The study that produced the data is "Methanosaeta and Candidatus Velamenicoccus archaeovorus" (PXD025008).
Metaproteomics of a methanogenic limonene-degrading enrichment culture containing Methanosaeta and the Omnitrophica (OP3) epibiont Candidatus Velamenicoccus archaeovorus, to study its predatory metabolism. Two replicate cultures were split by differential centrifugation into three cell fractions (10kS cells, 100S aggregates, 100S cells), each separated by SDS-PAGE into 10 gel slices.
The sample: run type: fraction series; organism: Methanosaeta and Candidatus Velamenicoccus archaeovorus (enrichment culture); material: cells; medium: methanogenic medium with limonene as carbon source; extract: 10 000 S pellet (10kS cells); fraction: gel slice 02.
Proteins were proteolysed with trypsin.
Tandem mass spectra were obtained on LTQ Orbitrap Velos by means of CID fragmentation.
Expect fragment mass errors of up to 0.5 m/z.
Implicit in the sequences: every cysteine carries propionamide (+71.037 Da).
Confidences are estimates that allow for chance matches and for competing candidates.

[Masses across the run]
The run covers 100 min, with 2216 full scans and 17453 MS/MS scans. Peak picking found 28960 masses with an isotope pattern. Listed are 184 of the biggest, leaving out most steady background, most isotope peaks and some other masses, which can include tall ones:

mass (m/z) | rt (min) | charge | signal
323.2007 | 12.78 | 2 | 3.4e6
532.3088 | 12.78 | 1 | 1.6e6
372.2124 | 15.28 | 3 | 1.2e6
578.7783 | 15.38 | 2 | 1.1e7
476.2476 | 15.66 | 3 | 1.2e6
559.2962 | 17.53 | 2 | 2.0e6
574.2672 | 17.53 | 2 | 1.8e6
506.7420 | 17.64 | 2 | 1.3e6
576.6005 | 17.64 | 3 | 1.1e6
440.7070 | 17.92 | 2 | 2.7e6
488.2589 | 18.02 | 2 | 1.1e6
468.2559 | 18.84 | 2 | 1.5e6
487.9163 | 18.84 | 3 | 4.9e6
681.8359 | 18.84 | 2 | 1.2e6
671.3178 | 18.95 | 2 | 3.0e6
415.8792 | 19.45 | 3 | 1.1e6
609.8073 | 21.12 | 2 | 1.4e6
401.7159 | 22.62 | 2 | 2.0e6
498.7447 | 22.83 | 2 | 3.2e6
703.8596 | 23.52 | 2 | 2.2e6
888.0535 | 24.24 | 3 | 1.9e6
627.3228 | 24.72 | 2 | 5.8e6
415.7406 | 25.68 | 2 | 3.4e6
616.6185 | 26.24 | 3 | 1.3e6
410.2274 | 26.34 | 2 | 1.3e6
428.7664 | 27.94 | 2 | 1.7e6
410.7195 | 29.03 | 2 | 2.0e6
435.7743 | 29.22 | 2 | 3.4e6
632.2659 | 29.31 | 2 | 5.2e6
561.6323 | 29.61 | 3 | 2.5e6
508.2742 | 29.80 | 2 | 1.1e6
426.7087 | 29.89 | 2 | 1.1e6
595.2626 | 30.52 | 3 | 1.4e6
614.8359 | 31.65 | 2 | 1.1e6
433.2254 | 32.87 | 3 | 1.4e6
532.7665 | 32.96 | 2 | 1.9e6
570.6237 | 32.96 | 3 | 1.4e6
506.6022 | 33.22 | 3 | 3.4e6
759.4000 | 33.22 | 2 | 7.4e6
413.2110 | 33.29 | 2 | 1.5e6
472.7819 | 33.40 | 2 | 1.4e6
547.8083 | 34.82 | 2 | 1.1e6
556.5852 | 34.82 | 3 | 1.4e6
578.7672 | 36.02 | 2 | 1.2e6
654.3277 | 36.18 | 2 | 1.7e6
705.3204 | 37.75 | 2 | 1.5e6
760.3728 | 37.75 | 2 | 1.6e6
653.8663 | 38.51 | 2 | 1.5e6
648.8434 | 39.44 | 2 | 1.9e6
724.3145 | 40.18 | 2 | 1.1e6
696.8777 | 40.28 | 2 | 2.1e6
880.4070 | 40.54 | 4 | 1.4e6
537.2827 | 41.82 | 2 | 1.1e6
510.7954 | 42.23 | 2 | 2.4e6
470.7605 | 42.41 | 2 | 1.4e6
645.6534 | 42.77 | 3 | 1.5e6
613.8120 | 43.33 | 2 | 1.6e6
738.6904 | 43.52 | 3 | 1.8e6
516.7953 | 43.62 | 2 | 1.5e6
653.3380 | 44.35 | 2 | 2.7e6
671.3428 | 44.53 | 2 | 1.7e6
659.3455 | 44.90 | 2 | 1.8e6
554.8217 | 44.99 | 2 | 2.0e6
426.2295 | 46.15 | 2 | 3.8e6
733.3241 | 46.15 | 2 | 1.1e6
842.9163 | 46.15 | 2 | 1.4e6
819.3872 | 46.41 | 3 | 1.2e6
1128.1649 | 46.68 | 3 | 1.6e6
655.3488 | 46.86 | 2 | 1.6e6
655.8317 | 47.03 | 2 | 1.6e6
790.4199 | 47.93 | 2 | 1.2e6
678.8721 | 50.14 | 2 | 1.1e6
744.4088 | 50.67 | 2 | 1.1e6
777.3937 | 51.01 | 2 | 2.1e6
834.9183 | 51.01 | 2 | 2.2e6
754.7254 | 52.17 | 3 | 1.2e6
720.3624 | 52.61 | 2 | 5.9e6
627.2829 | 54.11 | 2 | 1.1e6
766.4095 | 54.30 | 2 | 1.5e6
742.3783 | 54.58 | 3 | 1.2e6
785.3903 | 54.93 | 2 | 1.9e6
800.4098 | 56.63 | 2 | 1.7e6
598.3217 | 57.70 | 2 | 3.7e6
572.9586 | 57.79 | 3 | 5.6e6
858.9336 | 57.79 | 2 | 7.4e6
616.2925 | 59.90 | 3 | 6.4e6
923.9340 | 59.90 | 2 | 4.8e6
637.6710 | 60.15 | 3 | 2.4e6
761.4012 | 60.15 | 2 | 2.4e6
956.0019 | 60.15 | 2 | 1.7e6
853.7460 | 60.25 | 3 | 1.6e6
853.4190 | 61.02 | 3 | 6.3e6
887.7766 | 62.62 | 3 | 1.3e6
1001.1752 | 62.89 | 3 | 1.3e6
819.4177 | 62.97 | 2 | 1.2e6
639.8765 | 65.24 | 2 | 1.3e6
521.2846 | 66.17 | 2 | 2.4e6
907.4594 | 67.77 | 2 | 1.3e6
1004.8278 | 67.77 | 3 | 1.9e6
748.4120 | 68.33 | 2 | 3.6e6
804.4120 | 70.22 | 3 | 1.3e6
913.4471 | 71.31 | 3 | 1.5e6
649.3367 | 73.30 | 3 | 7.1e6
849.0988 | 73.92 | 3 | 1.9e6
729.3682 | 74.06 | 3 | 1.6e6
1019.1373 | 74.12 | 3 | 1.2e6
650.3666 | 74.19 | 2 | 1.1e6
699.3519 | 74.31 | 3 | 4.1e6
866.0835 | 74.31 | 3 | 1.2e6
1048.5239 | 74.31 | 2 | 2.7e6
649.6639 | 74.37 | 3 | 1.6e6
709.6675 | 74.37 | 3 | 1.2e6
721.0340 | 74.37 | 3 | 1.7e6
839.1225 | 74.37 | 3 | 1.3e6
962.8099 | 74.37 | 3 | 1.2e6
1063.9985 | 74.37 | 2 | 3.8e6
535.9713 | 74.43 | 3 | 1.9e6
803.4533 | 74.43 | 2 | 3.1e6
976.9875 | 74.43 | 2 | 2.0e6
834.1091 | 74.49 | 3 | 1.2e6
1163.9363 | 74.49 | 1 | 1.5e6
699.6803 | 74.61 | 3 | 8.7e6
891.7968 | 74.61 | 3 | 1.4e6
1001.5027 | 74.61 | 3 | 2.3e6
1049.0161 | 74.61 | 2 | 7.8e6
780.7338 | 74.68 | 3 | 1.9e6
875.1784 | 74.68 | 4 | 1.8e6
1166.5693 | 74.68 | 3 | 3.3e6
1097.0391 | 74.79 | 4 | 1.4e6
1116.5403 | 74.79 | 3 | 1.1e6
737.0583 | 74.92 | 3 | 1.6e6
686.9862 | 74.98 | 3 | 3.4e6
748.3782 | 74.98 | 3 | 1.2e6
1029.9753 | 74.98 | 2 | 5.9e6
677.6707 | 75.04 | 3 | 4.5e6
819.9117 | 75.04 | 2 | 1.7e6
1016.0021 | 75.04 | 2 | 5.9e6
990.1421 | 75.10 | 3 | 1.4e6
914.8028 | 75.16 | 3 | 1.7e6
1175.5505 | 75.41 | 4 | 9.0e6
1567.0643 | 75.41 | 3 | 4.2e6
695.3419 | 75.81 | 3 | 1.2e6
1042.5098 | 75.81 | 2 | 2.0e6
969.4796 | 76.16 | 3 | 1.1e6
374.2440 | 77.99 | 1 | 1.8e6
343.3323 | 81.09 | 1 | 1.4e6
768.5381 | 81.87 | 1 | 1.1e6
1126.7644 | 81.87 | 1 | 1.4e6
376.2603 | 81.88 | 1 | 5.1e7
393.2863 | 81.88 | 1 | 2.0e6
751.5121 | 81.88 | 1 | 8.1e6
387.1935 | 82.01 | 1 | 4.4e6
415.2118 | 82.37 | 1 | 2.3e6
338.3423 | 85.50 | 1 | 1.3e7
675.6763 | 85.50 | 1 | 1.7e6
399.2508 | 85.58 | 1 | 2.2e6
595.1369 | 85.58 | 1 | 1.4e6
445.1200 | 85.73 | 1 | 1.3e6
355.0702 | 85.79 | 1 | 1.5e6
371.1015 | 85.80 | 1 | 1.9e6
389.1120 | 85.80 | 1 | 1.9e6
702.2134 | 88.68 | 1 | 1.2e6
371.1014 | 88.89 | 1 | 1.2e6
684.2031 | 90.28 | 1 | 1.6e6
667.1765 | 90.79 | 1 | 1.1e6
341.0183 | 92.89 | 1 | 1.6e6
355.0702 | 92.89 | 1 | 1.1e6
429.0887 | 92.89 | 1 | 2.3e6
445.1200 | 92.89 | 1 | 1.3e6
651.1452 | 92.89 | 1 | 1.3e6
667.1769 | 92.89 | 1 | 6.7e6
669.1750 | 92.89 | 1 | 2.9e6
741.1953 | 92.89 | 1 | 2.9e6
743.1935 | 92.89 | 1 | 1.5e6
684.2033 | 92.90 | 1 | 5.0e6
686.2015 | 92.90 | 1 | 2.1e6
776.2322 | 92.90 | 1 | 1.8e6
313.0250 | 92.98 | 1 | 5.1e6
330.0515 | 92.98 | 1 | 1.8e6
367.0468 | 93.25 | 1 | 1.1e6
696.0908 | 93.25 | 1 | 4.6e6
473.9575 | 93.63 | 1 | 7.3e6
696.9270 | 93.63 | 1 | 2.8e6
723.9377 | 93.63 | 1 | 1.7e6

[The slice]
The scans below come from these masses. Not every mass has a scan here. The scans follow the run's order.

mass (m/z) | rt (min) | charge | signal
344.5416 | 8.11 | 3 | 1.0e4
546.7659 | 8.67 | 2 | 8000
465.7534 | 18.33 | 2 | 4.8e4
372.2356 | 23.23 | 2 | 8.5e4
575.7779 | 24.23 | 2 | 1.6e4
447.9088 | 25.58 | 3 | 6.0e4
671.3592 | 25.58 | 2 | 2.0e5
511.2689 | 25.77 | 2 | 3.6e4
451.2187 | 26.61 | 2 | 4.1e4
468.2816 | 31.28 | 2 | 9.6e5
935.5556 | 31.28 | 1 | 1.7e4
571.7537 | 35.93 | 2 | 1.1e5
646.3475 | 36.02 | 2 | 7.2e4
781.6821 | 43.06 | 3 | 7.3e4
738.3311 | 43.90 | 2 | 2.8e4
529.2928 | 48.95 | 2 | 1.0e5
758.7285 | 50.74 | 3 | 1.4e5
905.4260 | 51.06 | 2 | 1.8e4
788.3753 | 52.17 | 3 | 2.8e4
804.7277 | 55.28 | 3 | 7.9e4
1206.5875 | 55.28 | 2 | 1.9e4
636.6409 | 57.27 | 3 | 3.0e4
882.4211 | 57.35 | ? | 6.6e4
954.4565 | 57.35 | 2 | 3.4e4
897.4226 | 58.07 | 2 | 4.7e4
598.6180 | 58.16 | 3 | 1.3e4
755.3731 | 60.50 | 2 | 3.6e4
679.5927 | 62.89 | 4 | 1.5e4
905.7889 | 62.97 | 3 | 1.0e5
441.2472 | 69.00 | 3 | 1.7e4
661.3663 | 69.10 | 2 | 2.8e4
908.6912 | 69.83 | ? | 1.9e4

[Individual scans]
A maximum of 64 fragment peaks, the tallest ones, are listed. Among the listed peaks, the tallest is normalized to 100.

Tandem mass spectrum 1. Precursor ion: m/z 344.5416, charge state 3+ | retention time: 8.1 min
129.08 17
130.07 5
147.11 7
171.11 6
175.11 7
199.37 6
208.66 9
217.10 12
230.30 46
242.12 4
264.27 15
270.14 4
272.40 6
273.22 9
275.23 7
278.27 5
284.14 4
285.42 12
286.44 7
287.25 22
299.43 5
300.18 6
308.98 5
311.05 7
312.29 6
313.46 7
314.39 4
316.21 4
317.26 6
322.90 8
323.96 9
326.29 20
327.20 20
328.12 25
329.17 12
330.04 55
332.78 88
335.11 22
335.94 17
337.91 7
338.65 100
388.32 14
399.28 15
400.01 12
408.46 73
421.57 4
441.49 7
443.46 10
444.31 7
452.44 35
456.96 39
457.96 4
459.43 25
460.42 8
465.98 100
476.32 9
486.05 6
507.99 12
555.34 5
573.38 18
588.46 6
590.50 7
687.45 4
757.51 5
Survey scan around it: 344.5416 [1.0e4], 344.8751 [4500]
Top candidate: TDKVEALKK (prob. 99%)
Fragment annotation: 147.11 (y(1)) | 275.23 (y(2)) | 388.32 (y(3)) | 459.43 (y(4)) | 230.30 (y(4)²⁺) | 588.46 (y(5)) | 687.45 (y(6)) | 408.46 (y(7)²⁺) | 465.98 (y(8)²⁺) | 217.10 (b(2)) | 573.38 (b(5)) | 287.25 (b(5)²⁺) | 322.90 (b(6)²⁺) | 757.51 (b(7)) | 443.46 (b(8)²⁺) | 129.08 (y(1)-H2O) | 456.96 (y(8)-H2O²⁺) | 328.12 (b(3)-NH3) | 317.26 (a(3)) | 338.65 (parent-H2O³⁺) | 460.42 (y(4) 13C)

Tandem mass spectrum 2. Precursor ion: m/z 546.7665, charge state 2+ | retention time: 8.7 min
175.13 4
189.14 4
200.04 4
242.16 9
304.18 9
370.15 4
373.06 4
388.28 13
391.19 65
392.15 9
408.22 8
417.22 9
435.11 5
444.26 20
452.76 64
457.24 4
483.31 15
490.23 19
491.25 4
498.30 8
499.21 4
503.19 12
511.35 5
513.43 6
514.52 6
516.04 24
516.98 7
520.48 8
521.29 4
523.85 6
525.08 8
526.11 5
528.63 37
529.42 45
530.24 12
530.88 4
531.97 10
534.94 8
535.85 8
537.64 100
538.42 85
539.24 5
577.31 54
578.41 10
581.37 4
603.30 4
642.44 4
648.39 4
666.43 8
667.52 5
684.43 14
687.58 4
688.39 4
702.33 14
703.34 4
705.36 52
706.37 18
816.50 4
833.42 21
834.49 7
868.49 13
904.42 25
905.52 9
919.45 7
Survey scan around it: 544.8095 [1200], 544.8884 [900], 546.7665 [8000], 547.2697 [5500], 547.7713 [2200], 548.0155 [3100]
Top candidate: STAQQSVSER (prob. 99%)
Fragment annotation: 175.13 (y(1)) | 304.18 (y(2)) | 391.19 (y(3)) | 490.23 (y(4)) | 577.31 (y(5)) | 705.36 (y(6)) | 833.42 (y(7)) | 417.22 (y(7)²⁺) | 904.42 (y(8)) | 452.76 (y(8)²⁺) | 503.19 (y(9)²⁺) | 189.14 (b(2)) | 388.28 (b(4)) | 603.30 (b(6)) | 702.33 (b(7)) | 688.39 (y(6)-NH3) | 242.16 (b(3)-H2O) | 370.15 (b(4)-H2O) | 498.30 (b(5)-H2O) | 684.43 (b(7)-H2O) | 537.64 (parent-H2O²⁺) | 392.15 (y(3) 13C) | 491.25 (y(4) 13C) | 578.41 (y(5) 13C) | 703.34 (b(7) 13C) | 706.37 (y(6) 13C) | 834.49 (y(7) 13C) | 905.52 (y(8) 13C)

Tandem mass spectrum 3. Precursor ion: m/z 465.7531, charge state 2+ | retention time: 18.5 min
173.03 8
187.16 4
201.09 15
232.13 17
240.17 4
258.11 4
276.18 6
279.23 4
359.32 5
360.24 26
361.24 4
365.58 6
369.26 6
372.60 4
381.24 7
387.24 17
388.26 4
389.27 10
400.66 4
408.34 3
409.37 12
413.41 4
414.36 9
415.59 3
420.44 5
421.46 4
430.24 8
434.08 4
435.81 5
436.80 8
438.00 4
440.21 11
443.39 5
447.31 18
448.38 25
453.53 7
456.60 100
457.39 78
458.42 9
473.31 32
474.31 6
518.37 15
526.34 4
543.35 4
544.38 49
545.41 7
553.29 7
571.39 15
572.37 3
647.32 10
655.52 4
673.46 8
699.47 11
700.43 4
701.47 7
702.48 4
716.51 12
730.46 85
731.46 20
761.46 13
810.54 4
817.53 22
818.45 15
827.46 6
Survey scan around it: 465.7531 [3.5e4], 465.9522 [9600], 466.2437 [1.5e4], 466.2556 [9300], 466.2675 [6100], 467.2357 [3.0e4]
Top candidate: LSGEALQGR (prob. 99%)
Fragment annotation: 232.13 (y(2)) | 360.24 (y(3)) | 473.31 (y(4)) | 544.38 (y(5)) | 673.46 (y(6)) | 730.46 (y(7)) | 817.53 (y(8)) | 409.37 (y(8)²⁺) | 201.09 (b(2)) | 258.11 (b(3)) | 387.24 (b(4)) | 571.39 (b(6)) | 699.47 (b(7)) | 526.34 (y(5)-H2O) | 240.17 (b(3)-H2O) | 369.26 (b(4)-H2O) | 440.21 (b(5)-H2O) | 553.29 (b(6)-H2O) | 430.24 (a(5)) | 543.35 (a(6)) | 456.60 (parent-H2O²⁺) | 361.24 (y(3) 13C) | 388.26 (b(4) 13C) | 474.31 (y(4) 13C) | 545.41 (y(5) 13C) | 572.37 (b(6) 13C) | 700.43 (b(7) 13C) | 731.46 (y(7) 13C)

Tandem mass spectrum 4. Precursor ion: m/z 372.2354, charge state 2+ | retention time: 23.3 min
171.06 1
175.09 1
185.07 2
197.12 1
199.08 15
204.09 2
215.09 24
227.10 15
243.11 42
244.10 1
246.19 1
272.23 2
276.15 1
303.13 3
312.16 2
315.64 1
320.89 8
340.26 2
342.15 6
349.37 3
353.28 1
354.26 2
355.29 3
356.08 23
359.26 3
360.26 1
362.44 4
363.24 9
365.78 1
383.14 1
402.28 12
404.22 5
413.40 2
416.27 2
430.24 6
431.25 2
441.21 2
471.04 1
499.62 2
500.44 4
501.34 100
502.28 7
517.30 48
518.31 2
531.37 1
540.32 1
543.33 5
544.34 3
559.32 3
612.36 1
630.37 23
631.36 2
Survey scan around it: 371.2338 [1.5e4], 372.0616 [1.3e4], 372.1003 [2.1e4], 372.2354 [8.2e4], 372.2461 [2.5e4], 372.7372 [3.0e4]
Top candidate: IEVVVGK (prob. 98%)
Fragment annotation: 204.09 (y(2)) | 303.13 (y(3)) | 402.28 (y(4)) | 501.34 (y(5)) | 630.37 (y(6)) | 243.11 (b(2)) | 342.15 (b(3)) | 441.21 (b(4)) | 215.09 (a(2)) | 363.24 (parent-H2O²⁺) | 502.28 (y(5) 13C) | 631.36 (y(6) 13C)

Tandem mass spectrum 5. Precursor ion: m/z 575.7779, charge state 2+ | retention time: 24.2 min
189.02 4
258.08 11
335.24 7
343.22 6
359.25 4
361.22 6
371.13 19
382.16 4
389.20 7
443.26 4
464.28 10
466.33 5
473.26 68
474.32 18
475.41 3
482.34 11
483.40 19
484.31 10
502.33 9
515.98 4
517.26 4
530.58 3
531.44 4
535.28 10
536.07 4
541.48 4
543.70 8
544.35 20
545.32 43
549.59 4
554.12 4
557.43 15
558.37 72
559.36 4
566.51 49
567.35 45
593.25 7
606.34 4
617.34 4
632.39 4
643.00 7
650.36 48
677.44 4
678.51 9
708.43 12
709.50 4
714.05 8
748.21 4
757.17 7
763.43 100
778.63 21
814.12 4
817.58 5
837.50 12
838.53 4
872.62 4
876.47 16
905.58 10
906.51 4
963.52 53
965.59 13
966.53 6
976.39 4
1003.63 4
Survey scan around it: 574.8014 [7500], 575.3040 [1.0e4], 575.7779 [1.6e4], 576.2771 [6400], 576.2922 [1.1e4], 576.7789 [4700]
Top candidate: GQQEYADAIR (prob. 99%)
Fragment annotation: 359.25 (y(3)) | 474.32 (y(4)) | 545.32 (y(5)) | 708.43 (y(6)) | 837.50 (y(7)) | 965.59 (y(8)) | 483.40 (y(8)²⁺) | 443.26 (b(4)) | 606.34 (b(5)) | 677.44 (b(6)) | 976.39 (b(9)) | 566.51 (parent-H2O²⁺) | 475.41 (y(4) 13C) | 709.50 (y(6) 13C) | 838.53 (y(7) 13C) | 966.53 (y(8) 13C)

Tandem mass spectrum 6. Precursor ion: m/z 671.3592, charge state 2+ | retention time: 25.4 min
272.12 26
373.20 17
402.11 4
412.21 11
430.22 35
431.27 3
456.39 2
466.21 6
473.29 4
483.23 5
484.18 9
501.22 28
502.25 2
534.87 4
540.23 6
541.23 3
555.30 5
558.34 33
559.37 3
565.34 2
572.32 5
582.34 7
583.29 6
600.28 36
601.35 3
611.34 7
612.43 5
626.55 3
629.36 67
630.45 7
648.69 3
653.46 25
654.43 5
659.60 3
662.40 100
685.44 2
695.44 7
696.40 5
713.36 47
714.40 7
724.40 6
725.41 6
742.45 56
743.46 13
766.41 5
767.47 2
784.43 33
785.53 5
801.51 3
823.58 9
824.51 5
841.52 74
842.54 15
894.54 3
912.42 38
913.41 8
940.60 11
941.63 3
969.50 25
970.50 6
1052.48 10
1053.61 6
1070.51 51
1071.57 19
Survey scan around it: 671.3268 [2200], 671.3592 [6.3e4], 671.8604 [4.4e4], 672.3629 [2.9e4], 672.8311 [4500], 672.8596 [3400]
Top candidate: ASDQVVIAQGTPR (prob. 99%)
Fragment annotation: 272.12 (y(2)) | 373.20 (y(3)) | 430.22 (y(4)) | 558.34 (y(5)) | 629.36 (y(6)) | 742.45 (y(7)) | 841.52 (y(8)) | 940.60 (y(9)) | 534.87 (y(10)²⁺) | 402.11 (b(4)) | 501.22 (b(5)) | 600.28 (b(6)) | 713.36 (b(7)) | 784.43 (b(8)) | 912.42 (b(9)) | 969.50 (b(10)) | 1070.51 (b(11)) | 540.23 (y(5)-H2O) | 611.34 (y(6)-H2O) | 724.40 (y(7)-H2O) | 483.23 (b(5)-H2O) | 484.18 (b(5)-NH3) | 582.34 (b(6)-H2O) | 695.44 (b(7)-H2O) | 766.41 (b(8)-H2O) | 894.54 (b(9)-H2O) | 1052.48 (b(11)-H2O) | 473.29 (a(5)) | 572.32 (a(6)) | 412.21 (y(4)-H2O or y(8)-H2O²⁺) | 662.40 (parent-H2O²⁺) | 431.27 (y(4) 13C) | 502.25 (b(5) 13C) | 559.37 (y(5) 13C) | 601.35 (b(6) 13C) | 630.45 (y(6) 13C) | 714.40 (b(7) 13C) | 743.46 (y(7) 13C) | 785.53 (b(8) 13C) | 842.54 (y(8) 13C) | 913.41 (b(9) 13C) | 941.63 (y(9) 13C) | 970.50 (b(10) 13C) | 1071.57 (b(11) 13C)

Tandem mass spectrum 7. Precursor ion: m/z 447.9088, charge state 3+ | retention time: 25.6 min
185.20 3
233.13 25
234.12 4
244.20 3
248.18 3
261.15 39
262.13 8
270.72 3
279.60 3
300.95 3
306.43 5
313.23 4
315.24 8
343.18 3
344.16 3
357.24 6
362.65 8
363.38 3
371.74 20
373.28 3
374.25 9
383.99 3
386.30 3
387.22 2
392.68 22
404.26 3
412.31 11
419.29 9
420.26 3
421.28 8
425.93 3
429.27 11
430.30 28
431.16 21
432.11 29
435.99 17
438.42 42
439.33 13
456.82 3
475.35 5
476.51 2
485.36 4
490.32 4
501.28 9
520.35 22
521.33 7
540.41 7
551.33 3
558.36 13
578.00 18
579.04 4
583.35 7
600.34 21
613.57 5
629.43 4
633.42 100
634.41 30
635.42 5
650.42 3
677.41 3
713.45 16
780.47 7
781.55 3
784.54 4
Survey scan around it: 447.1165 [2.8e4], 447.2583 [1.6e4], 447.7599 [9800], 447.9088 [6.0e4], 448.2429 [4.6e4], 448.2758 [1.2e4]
Same neutral mass as scan 6, in a different charge state and at about the same time. Recurring here: that scan's b(5), b(6), b(7), b(8), y(3), y(4), y(5) and y(6).
Top candidate: ASDQVVIAQGTPR (prob. 99%)
Fragment annotation: 373.28 (y(3)) | 430.30 (y(4)) | 558.36 (y(5)) | 629.43 (y(6)) | 315.24 (y(6)²⁺) | 371.74 (y(7)²⁺) | 421.28 (y(8)²⁺) | 501.28 (b(5)) | 600.34 (b(6)) | 713.45 (b(7)) | 784.54 (b(8)) | 392.68 (b(8)²⁺) | 456.82 (b(9)²⁺) | 374.25 (a(4)) | 412.31 (y(4)-H2O or y(8)-H2O²⁺)

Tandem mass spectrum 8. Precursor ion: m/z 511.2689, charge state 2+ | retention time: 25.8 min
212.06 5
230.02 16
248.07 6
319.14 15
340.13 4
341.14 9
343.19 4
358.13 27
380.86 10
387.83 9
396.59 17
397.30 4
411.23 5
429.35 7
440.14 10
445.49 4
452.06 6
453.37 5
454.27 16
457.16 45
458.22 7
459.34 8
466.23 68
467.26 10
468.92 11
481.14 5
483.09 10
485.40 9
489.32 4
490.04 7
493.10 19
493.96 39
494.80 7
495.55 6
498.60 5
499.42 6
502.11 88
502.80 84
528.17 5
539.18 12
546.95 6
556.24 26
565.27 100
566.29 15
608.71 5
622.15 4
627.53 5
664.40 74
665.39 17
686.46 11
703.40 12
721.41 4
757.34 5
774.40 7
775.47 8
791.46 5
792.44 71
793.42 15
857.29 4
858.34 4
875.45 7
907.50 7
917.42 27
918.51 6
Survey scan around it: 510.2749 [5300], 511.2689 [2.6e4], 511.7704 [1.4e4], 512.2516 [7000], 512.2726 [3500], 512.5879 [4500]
Top candidate: NDQVVFATK (prob. 99%)
Fragment annotation: 248.07 (y(2)) | 319.14 (y(3)) | 466.23 (y(4)) | 565.27 (y(5)) | 664.40 (y(6)) | 792.44 (y(7)) | 907.50 (y(8)) | 454.27 (y(8)²⁺) | 230.02 (b(2)) | 358.13 (b(3)) | 457.16 (b(4)) | 556.24 (b(5)) | 703.40 (b(6)) | 875.45 (b(8)) | 775.47 (y(7)-NH3) | 212.06 (b(2)-H2O) | 340.13 (b(3)-H2O) | 341.14 (b(3)-NH3) | 440.14 (b(4)-NH3) | 539.18 (b(5)-NH3) | 757.34 (b(7)-NH3) | 857.29 (b(8)-H2O) | 858.34 (b(8)-NH3) | 502.11 (parent-H2O²⁺) | 458.22 (b(4) 13C) | 467.26 (y(4) 13C) | 566.29 (y(5) 13C) | 665.39 (y(6) 13C) | 793.42 (y(7) 13C)

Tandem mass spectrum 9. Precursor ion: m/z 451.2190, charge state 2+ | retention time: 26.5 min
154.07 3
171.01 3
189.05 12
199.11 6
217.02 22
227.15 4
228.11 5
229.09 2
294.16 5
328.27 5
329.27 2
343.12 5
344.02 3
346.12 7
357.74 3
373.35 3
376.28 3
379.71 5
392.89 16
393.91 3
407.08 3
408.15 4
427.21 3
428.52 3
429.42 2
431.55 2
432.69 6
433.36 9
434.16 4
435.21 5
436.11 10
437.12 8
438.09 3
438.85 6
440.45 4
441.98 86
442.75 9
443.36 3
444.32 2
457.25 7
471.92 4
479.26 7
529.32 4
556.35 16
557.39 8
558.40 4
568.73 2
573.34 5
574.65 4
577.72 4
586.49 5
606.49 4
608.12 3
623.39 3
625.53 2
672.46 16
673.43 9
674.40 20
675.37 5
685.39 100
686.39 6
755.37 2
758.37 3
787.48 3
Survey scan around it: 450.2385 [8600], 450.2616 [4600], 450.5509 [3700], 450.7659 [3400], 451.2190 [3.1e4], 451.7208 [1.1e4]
Top candidate: SEEVYFK (prob. 99%)
Fragment annotation: 294.16 (y(2)) | 457.25 (y(3)) | 556.35 (y(4)) | 685.39 (y(5)) | 217.02 (b(2)) | 346.12 (b(3)) | 755.37 (b(6)) | 199.11 (b(2)-H2O) | 427.21 (b(4)-H2O) | 189.05 (a(2)) | 441.98 (parent-H2O²⁺) | 557.39 (y(4) 13C) | 686.39 (y(5) 13C)

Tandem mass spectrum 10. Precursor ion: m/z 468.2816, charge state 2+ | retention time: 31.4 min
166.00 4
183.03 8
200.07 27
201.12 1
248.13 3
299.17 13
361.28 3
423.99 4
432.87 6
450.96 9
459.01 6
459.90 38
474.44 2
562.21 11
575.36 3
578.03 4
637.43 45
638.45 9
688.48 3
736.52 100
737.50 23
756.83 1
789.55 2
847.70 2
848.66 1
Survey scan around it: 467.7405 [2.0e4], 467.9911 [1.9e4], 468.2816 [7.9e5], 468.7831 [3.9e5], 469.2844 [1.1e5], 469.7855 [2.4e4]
Top candidate: AQVYILTK (prob. 99%)
Fragment annotation: 248.13 (y(2)) | 361.28 (y(3)) | 637.43 (y(5)) | 736.52 (y(6)) | 432.87 (y(7)²⁺) | 200.07 (b(2)) | 299.17 (b(3)) | 575.36 (b(5)) | 688.48 (b(6)) | 789.55 (b(7)) | 423.99 (y(7)-H2O²⁺) | 183.03 (b(2)-NH3) | 638.45 (y(5) 13C) | 737.50 (y(6) 13C)

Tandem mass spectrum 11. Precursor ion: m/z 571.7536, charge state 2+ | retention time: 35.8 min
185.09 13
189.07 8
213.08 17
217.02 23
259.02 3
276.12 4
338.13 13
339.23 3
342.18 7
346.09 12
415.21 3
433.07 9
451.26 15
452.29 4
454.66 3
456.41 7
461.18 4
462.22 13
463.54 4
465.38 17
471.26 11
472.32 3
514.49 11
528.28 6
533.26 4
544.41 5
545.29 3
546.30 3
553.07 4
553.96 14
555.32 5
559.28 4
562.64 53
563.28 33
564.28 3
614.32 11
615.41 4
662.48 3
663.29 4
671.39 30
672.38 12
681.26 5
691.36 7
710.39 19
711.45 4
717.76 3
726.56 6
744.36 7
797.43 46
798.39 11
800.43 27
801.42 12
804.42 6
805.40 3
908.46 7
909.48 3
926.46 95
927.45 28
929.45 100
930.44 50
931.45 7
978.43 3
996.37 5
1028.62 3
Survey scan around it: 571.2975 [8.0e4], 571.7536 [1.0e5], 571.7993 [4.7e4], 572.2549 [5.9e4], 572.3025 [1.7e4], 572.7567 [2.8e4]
Top candidate: SEESFTWEK (prob. 99%)
Fragment annotation: 276.12 (y(2)) | 462.22 (y(3)) | 563.28 (y(4)) | 710.39 (y(5)) | 797.43 (y(6)) | 926.46 (y(7)) | 528.28 (y(8)²⁺) | 217.02 (b(2)) | 346.09 (b(3)) | 433.07 (b(4)) | 681.26 (b(6)) | 996.37 (b(8)) | 908.46 (y(7)-H2O) | 415.21 (b(4)-H2O) | 663.29 (b(6)-H2O) | 978.43 (b(8)-H2O) | 189.07 (a(2)) | 562.64 (parent-H2O²⁺) | 564.28 (y(4) 13C) | 711.45 (y(5) 13C) | 798.39 (y(6) 13C) | 927.45 (y(7) 13C)

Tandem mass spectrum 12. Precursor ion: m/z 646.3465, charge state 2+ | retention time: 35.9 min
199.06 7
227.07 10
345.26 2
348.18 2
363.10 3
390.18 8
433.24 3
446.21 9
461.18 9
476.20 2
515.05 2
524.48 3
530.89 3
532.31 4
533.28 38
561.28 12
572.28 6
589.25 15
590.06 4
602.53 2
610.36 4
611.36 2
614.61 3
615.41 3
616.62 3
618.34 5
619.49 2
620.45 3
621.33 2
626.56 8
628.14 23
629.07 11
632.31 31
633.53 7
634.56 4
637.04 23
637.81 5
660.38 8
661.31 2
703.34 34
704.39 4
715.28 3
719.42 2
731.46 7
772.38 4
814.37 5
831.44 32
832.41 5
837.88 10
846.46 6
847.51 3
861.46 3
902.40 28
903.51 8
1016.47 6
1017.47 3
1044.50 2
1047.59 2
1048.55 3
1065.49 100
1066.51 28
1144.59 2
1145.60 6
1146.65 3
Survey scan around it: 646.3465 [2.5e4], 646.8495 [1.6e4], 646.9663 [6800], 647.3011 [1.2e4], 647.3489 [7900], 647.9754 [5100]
Top candidate: IIYAQAADGLEK (prob. 99%)
Fragment annotation: 446.21 (y(4)) | 561.28 (y(5)) | 632.31 (y(6)) | 703.34 (y(7)) | 831.44 (y(8)) | 902.40 (y(9)) | 1065.49 (y(10)) | 533.28 (y(10)²⁺) | 227.07 (b(2)) | 390.18 (b(3)) | 461.18 (b(4)) | 589.25 (b(5)) | 660.38 (b(6)) | 731.46 (b(7)) | 846.46 (b(8)) | 1016.47 (b(10)) | 1145.60 (b(11)) | 814.37 (y(8)-NH3) | 1048.55 (y(10)-NH3) | 572.28 (b(5)-NH3) | 199.06 (a(2)) | 433.24 (a(4)) | 590.06 (b(5) 13C) | 661.31 (b(6) 13C) | 704.39 (y(7) 13C) | 832.41 (y(8) 13C) | 847.51 (b(8) 13C) | 1017.47 (b(10) 13C) | 1066.51 (y(10) 13C) | 1146.65 (b(11) 13C)

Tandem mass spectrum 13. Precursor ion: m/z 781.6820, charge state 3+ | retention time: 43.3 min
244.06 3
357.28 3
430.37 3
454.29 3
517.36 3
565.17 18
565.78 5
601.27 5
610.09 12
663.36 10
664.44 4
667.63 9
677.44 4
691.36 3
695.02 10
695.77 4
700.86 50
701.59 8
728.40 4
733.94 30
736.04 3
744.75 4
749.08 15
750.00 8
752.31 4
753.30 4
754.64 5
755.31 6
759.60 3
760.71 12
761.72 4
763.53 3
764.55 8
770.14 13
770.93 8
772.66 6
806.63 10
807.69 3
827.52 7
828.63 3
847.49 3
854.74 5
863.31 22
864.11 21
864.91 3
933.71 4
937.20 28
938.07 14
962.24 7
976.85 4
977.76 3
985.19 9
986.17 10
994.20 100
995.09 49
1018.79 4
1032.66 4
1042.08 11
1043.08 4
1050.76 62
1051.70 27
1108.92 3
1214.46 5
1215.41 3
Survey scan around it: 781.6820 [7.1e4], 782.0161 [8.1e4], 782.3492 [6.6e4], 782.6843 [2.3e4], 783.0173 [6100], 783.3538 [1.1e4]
Top candidate: SGVLNM(+15.99)NDYDGNGYYFNAGKK (prob. 99%)
Fragment annotation: 517.36 (y(5)) | 827.52 (y(7)) | 610.09 (y(11)²⁺) | 667.63 (y(12)²⁺) | 749.08 (y(13)²⁺) | 806.63 (y(14)²⁺) | 863.31 (y(15)²⁺) | 937.20 (y(16)²⁺) | 994.20 (y(17)²⁺) | 663.36 (y(17)³⁺) | 1050.76 (y(18)²⁺) | 700.86 (y(18)³⁺) | 733.94 (y(19)³⁺) | 244.06 (b(3)) | 357.28 (b(4)) | 847.49 (b(8)) | 677.44 (b(13)²⁺) | 985.19 (y(17)-H2O²⁺) | 454.29 (b(5)-NH3) | 828.63 (y(7) 13C)

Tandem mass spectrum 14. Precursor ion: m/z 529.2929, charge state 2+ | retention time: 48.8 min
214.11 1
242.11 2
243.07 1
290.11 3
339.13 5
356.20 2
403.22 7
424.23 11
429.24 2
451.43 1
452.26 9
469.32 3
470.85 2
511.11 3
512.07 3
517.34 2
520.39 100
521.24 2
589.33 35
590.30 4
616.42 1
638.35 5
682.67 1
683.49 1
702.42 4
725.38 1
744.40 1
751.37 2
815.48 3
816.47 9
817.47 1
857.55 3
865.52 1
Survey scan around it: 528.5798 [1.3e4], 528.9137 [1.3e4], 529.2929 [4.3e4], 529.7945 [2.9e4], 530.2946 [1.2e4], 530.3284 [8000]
Top candidate: QINIWIDR (prob. 99%)
Fragment annotation: 290.11 (y(2)) | 403.22 (y(3)) | 589.33 (y(4)) | 702.42 (y(5)) | 816.47 (y(6)) | 356.20 (b(3)) | 469.32 (b(4)) | 339.13 (b(3)-NH3) | 452.26 (b(4)-NH3) | 638.35 (b(5)-NH3) | 751.37 (b(6)-NH3) | 520.39 (parent-H2O²⁺) | 590.30 (y(4) 13C) | 817.47 (y(6) 13C)

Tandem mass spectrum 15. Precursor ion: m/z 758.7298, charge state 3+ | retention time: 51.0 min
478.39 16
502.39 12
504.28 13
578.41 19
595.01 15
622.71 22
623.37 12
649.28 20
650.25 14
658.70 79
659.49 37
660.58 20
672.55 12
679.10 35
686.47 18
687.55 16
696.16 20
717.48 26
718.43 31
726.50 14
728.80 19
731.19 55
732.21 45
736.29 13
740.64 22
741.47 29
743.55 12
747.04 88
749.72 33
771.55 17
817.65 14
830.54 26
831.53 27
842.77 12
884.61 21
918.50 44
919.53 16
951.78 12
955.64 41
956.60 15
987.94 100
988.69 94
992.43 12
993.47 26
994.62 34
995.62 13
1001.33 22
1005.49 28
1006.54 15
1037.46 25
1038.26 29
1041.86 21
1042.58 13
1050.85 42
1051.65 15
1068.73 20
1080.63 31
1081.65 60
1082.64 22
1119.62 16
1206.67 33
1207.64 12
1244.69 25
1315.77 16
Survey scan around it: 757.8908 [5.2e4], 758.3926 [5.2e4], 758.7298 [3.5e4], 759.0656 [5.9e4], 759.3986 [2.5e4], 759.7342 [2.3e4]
Top candidate: VTKEDVVLAISNSGETEEVVR (prob. 99%)
Fragment annotation: 502.39 (y(4)) | 918.50 (y(8)) | 1005.49 (y(9)) | 1119.62 (y(10)) | 1206.67 (y(11)) | 696.16 (y(13)²⁺) | 1037.46 (y(19)²⁺) | 672.55 (b(6)) | 771.55 (b(7)) | 884.61 (b(8)) | 955.64 (b(9)) | 478.39 (b(9)²⁺) | 1068.73 (b(10)) | 578.41 (b(11)²⁺) | 679.10 (b(13)²⁺) | 951.78 (b(18)²⁺) | 1001.33 (b(19)²⁺) | 1050.85 (b(20)²⁺) | 743.55 (y(14)-H2O²⁺ or a(7)) | 919.53 (y(8) 13C) | 956.60 (b(9) 13C) | 1006.54 (y(9) 13C) | 1207.64 (y(11) 13C)

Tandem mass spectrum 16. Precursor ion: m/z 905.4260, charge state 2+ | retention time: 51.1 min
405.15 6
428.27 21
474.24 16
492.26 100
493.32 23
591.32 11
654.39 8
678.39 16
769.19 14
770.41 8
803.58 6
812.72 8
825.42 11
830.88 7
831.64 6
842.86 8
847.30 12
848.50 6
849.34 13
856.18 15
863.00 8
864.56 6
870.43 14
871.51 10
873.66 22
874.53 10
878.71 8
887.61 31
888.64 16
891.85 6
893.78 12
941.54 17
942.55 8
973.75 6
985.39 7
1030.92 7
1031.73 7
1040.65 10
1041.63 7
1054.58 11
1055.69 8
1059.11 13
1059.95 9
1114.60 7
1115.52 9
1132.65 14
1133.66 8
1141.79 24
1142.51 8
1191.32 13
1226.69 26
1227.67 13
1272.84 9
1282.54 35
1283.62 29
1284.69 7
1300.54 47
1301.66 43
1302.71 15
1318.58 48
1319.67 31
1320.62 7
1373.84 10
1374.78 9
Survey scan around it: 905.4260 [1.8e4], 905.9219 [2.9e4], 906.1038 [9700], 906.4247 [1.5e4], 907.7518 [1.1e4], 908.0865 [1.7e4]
Top candidate: VSSYFGENTFSVPTM(+15.99)K (prob. 90%)
Fragment annotation: 492.26 (y(4)) | 591.32 (y(5)) | 678.39 (y(6)) | 825.42 (y(7)) | 1040.65 (y(9)) | 1226.69 (y(11)) | 1373.84 (y(12)) | 769.19 (y(13)²⁺) | 812.72 (y(14)²⁺) | 856.18 (y(15)²⁺) | 985.39 (b(9)) | 1132.65 (b(10)) | 1318.58 (b(12)) | 474.24 (y(4)-H2O) | 803.58 (y(14)-H2O²⁺) | 1114.60 (b(10)-H2O) | 1115.52 (b(10)-NH3) | 1300.54 (b(12)-H2O) | 493.32 (y(4) 13C) | 1041.63 (y(9) 13C) | 1133.66 (b(10) 13C) | 1227.67 (y(11) 13C) | 1301.66 (b(12)-H2O 13C) | 1319.67 (b(12) 13C) | 1374.78 (y(12) 13C)

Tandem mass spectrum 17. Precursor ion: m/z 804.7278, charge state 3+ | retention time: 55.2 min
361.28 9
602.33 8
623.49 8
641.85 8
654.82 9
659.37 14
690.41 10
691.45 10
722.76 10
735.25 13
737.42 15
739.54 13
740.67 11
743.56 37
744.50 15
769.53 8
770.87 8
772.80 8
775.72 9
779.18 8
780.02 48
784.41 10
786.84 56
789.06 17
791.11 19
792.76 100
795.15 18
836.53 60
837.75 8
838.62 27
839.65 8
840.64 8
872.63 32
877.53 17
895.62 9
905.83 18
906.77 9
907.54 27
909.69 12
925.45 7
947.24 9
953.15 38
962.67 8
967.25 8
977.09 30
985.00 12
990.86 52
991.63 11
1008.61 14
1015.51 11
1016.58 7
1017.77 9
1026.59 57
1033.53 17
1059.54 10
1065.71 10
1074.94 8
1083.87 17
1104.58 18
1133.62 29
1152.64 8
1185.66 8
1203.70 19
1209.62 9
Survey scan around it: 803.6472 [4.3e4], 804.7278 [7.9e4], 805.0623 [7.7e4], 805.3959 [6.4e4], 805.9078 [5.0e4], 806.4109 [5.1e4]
Top candidate: SGTTDTQWGVAVGGSTAVNYVDVK (prob. 99%)
Fragment annotation: 361.28 (y(3)) | 623.49 (y(5)) | 737.42 (y(6)) | 836.53 (y(7)) | 907.54 (y(8)) | 1008.61 (y(9)) | 1152.64 (y(11)) | 1209.62 (y(12)) | 654.82 (y(13)²⁺) | 690.41 (y(14)²⁺) | 925.45 (y(18)²⁺) | 877.53 (b(8)) | 1104.58 (b(11)) | 1203.70 (b(12)) | 602.33 (b(12)²⁺) | 659.37 (b(14)²⁺) | 789.06 (b(17)²⁺) | 838.62 (b(18)²⁺) | 895.62 (b(19)²⁺) | 977.09 (b(20)²⁺) | 1026.59 (b(21)²⁺) | 1133.62 (b(23)²⁺) | 967.25 (y(19)-H2O²⁺) | 1015.51 (b(10)-H2O) | 1185.66 (b(12)-H2O) | 780.02 (b(17)-H2O²⁺) | 1017.77 (b(21)-H2O²⁺) | 1033.53 (b(10) or y(20)²⁺)

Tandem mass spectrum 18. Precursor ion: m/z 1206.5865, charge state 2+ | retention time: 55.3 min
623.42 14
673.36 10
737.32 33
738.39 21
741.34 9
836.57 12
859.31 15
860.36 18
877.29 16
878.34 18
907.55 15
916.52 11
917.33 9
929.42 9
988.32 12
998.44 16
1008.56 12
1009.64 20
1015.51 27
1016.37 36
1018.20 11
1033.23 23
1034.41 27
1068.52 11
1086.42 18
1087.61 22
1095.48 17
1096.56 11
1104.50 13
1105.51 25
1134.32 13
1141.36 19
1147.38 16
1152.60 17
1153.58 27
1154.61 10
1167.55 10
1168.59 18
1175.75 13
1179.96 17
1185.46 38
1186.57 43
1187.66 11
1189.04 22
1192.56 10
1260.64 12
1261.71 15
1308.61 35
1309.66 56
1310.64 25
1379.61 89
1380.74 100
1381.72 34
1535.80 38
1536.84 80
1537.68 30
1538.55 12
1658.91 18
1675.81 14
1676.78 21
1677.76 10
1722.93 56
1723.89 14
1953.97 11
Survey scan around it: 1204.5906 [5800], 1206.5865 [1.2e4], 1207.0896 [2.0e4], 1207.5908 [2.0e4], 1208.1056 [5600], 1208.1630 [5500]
Same neutral mass as scan 17, in a different charge state and at about the same time. Recurring here: scan 17's b(8), b(11), y(5), y(6), y(8), y(9) and y(11).
Top candidate: SGTTDTQWGVAVGGSTAVNYVDVK (prob. 90%)
Fragment annotation: 623.42 (y(5)) | 737.32 (y(6)) | 907.55 (y(8)) | 1008.56 (y(9)) | 1095.48 (y(10)) | 1152.60 (y(11)) | 1308.61 (y(13)) | 1379.61 (y(14)) | 1535.80 (y(16)) | 877.29 (b(8)) | 1104.50 (b(11)) | 1260.64 (b(13)) | 1675.81 (b(18)) | 1192.56 (y(12)-NH3) | 673.36 (b(7)-H2O) | 859.31 (b(8)-H2O) | 860.36 (b(8)-NH3) | 1015.51 (b(10)-H2O) | 1016.37 (b(10)-NH3) | 1086.42 (b(11)-H2O) | 1185.46 (b(12)-H2O) | 1096.56 (y(10) 13C)

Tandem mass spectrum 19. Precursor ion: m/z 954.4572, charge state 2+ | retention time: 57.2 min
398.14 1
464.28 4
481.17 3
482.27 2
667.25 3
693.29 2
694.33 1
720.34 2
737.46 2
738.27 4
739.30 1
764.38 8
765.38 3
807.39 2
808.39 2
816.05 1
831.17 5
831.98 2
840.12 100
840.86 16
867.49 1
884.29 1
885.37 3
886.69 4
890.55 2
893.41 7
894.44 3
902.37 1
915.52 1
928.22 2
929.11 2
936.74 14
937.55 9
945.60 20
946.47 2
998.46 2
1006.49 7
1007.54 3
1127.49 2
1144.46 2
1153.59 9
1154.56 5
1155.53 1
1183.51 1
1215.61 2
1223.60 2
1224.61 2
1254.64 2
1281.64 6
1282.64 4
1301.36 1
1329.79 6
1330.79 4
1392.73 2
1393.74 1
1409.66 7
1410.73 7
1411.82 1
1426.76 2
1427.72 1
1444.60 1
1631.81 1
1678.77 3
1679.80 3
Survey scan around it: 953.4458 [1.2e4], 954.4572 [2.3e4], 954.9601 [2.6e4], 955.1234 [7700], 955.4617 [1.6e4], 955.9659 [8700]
Top candidate: QTPGDQGAFLEANDGFLK (prob. 99%)
Fragment annotation: 464.28 (y(4)) | 693.29 (y(6)) | 764.38 (y(7)) | 893.41 (y(8)) | 1006.49 (y(9)) | 1153.59 (y(10)) | 1281.64 (y(12)) | 1409.66 (y(13)) | 1678.77 (y(16)) | 840.12 (y(16)²⁺) | 902.37 (b(9)) | 1144.46 (b(11)) | 1329.79 (b(13)) | 1444.60 (b(14)) | 481.17 (b(5)-H2O) | 667.25 (b(7)-NH3) | 738.27 (b(8)-NH3) | 885.37 (b(9)-NH3) | 945.60 (parent-H2O²⁺) | 694.33 (y(6) 13C) | 739.30 (b(8)-NH3 13C) | 765.38 (y(7) 13C) | 894.44 (y(8) 13C) | 1007.54 (y(9) 13C) | 1154.56 (y(10) 13C) | 1282.64 (y(12) 13C) | 1330.79 (b(13) 13C) | 1410.73 (y(13) 13C) | 1679.80 (y(16) 13C)

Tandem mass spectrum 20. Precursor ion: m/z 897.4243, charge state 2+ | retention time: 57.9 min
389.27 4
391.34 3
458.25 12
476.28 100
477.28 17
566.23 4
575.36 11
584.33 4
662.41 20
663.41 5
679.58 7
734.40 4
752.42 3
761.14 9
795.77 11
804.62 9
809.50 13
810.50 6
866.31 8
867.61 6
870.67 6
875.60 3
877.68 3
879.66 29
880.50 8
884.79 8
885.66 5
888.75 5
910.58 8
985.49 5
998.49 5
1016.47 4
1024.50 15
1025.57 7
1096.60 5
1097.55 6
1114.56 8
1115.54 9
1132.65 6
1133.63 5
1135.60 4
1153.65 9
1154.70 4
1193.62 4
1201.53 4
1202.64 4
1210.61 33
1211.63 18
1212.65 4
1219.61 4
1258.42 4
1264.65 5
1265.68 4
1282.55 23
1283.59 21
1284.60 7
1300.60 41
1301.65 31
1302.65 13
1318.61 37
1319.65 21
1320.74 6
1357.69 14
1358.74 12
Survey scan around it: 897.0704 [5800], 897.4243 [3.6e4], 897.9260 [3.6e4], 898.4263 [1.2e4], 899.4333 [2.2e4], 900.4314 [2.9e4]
Relative to scan 16, this peptide measures about 16.00 Da lighter. Shared peaks include scan 16's b(9), b(10) and b(12). Shifted by that mass: that scan's y(4) to 476.28, y(5) to 575.36, y(6) to 662.41, y(7) to 809.50, y(9) to 1024.50.
Top candidate: VSSYFGENTFSVPTMK (prob. 99%)
Fragment annotation: 476.28 (y(4)) | 575.36 (y(5)) | 662.41 (y(6)) | 809.50 (y(7)) | 910.58 (y(8)) | 1024.50 (y(9)) | 1153.65 (y(10)) | 1210.61 (y(11)) | 1357.69 (y(12)) | 761.14 (y(13)²⁺) | 804.62 (y(14)²⁺) | 584.33 (b(5)) | 985.49 (b(9)) | 1132.65 (b(10)) | 1219.61 (b(11)) | 1318.61 (b(12)) | 458.25 (y(4)-H2O) | 1135.60 (y(10)-H2O) | 1193.62 (y(11)-NH3) | 566.23 (b(5)-H2O) | 752.42 (b(7)-H2O) | 866.31 (b(8)-H2O) | 1114.56 (b(10)-H2O) | 1115.54 (b(10)-NH3) | 1201.53 (b(11)-H2O) | 1202.64 (b(11)-NH3) | 1300.60 (b(12)-H2O) | 477.28 (y(4) 13C) | 663.41 (y(6) 13C) | 810.50 (y(7) 13C) | 1025.57 (y(9) 13C) | 1133.63 (b(10) 13C) | 1154.70 (y(10) 13C) | 1211.63 (y(11) 13C) | 1301.65 (b(12)-H2O 13C) | 1319.65 (b(12) 13C) | 1358.74 (y(12) 13C)

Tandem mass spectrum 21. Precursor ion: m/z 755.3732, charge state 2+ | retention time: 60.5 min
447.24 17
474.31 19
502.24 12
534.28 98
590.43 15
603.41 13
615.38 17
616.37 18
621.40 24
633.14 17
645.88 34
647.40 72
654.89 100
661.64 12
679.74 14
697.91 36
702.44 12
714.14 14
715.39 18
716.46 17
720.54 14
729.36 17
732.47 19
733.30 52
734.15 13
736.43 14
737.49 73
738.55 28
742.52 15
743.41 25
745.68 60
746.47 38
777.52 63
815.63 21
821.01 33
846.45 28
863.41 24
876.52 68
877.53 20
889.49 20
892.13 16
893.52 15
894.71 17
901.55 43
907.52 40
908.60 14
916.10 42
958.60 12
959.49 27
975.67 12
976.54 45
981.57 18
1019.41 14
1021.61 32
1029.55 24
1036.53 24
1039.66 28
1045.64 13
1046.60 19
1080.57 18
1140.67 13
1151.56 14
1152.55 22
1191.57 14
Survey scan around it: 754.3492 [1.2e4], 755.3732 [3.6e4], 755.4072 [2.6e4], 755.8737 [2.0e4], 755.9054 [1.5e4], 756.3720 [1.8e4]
Top candidate: IDEMNFLLSQSGR (prob. 99%)
Fragment annotation: 447.24 (y(4)) | 534.28 (y(5)) | 647.40 (y(6)) | 907.52 (y(8)) | 1021.61 (y(9)) | 1152.55 (y(10)) | 603.41 (b(5)) | 863.41 (b(7)) | 976.54 (b(8)) | 1191.57 (b(10)) | 743.41 (y(7)-NH3) | 889.49 (y(8)-H2O) | 733.30 (b(6)-NH3) | 959.49 (b(8)-NH3) | 734.15 (b(6)-NH3 13C) | 908.60 (y(8) 13C)

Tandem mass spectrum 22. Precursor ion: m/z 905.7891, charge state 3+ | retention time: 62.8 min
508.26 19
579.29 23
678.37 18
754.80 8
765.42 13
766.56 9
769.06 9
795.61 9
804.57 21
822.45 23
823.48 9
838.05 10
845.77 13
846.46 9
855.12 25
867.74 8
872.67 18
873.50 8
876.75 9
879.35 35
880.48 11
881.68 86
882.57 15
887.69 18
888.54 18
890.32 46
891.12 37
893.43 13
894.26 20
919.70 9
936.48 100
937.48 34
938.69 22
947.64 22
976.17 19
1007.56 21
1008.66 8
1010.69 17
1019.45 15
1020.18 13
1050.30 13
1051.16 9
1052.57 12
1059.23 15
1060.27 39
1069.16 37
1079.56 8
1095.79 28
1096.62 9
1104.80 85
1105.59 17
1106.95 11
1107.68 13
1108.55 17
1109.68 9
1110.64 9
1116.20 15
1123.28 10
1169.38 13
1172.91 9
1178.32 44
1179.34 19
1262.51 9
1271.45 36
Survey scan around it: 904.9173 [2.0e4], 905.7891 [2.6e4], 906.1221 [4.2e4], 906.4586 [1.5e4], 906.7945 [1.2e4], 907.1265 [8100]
Top candidate: GSNLINPGTDKYLYATAGGGSVAFWR (prob. 99%)
Fragment annotation: 508.26 (y(3)) | 579.29 (y(4)) | 678.37 (y(5)) | 765.42 (y(6)) | 822.45 (y(7)) | 879.35 (y(8)) | 936.48 (y(9)) | 1007.56 (y(10)) | 1108.55 (y(11)) | 1059.23 (y(20)²⁺) | 1116.20 (y(21)²⁺) | 1172.91 (y(22)²⁺) | 769.06 (b(14)²⁺) | 804.57 (b(15)²⁺) | 855.12 (b(16)²⁺) | 890.32 (b(17)²⁺) | 947.64 (b(19)²⁺) | 976.17 (b(20)²⁺) | 1019.45 (b(21)²⁺) | 1069.16 (b(22)²⁺) | 1104.80 (b(23)²⁺) | 1178.32 (b(24)²⁺) | 1271.45 (b(25)²⁺) | 1079.56 (b(11)-H2O) | 881.68 (b(17)-H2O²⁺) | 1010.69 (y(19)²⁺ or b(21)-H2O²⁺) | 823.48 (y(7) 13C) | 880.48 (y(8) 13C) | 937.48 (y(9) 13C) | 1008.66 (y(10) 13C) | 1109.68 (y(11) 13C)

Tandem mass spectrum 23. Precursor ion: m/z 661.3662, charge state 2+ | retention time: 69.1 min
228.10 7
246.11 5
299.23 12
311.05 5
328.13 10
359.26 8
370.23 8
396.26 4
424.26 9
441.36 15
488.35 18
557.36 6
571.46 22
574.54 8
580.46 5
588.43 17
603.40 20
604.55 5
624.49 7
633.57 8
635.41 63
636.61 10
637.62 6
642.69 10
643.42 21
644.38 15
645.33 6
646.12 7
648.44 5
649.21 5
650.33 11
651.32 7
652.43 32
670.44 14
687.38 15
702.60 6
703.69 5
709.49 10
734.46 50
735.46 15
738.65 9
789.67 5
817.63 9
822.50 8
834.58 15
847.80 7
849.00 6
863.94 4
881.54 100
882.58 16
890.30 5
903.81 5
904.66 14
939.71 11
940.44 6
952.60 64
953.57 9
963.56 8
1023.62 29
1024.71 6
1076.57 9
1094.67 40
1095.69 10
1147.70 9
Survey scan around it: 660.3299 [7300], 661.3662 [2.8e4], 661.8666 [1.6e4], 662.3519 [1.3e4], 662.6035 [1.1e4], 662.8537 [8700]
Top candidate: INAAAFVFEIAR (prob. 99%)
Fragment annotation: 246.11 (y(2)) | 359.26 (y(3)) | 488.35 (y(4)) | 635.41 (y(5)) | 734.46 (y(6)) | 881.54 (y(7)) | 952.60 (y(8)) | 1023.62 (y(9)) | 1094.67 (y(10)) | 228.10 (b(2)) | 299.23 (b(3)) | 370.23 (b(4)) | 588.43 (b(6)) | 687.38 (b(7)) | 834.58 (b(8)) | 963.56 (b(9)) | 1076.57 (b(10)) | 1147.70 (b(11)) | 424.26 (b(5)-NH3) | 670.44 (b(7)-NH3) | 441.36 (b(5) or y(7)²⁺) | 652.43 (parent-H2O²⁺) | 636.61 (y(5) 13C) | 735.46 (y(6) 13C) | 882.58 (y(7) 13C) | 953.57 (y(8) 13C) | 1024.71 (y(9) 13C) | 1095.69 (y(10) 13C)

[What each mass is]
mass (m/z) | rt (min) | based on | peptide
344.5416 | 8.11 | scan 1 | TDKVEALKK
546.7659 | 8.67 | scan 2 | STAQQSVSER
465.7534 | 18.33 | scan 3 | LSGEALQGR
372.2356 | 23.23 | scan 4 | IEVVVGK
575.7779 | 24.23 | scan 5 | GQQEYADAIR
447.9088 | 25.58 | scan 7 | ASDQVVIAQGTPR
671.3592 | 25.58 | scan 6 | ASDQVVIAQGTPR
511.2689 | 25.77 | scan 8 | NDQVVFATK
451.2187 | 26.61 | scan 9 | SEEVYFK
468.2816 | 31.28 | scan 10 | AQVYILTK
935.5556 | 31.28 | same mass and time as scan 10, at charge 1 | AQVYILTK
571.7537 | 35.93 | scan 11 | SEESFTWEK
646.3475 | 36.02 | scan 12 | IIYAQAADGLEK
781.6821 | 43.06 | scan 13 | SGVLNM(+15.99)NDYDGNGYYFNAGKK
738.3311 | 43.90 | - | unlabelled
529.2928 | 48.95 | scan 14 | QINIWIDR
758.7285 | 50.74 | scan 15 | VTKEDVVLAISNSGETEEVVR
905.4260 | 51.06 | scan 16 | VSSYFGENTFSVPTM(+15.99)K
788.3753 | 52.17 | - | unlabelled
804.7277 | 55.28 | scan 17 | SGTTDTQWGVAVGGSTAVNYVDVK
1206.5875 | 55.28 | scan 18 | SGTTDTQWGVAVGGSTAVNYVDVK
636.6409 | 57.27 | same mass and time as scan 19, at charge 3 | QTPGDQGAFLEANDGFLK
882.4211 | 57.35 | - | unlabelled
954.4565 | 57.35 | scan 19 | QTPGDQGAFLEANDGFLK
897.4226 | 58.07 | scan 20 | VSSYFGENTFSVPTMK
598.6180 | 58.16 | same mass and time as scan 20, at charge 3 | VSSYFGENTFSVPTMK
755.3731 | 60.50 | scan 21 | IDEMNFLLSQSGR
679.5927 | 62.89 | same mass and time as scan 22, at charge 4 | GSNLINPGTDKYLYATAGGGSVAFWR
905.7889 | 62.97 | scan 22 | GSNLINPGTDKYLYATAGGGSVAFWR
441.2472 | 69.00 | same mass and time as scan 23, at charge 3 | INAAAFVFEIAR
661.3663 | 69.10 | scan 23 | INAAAFVFEIAR
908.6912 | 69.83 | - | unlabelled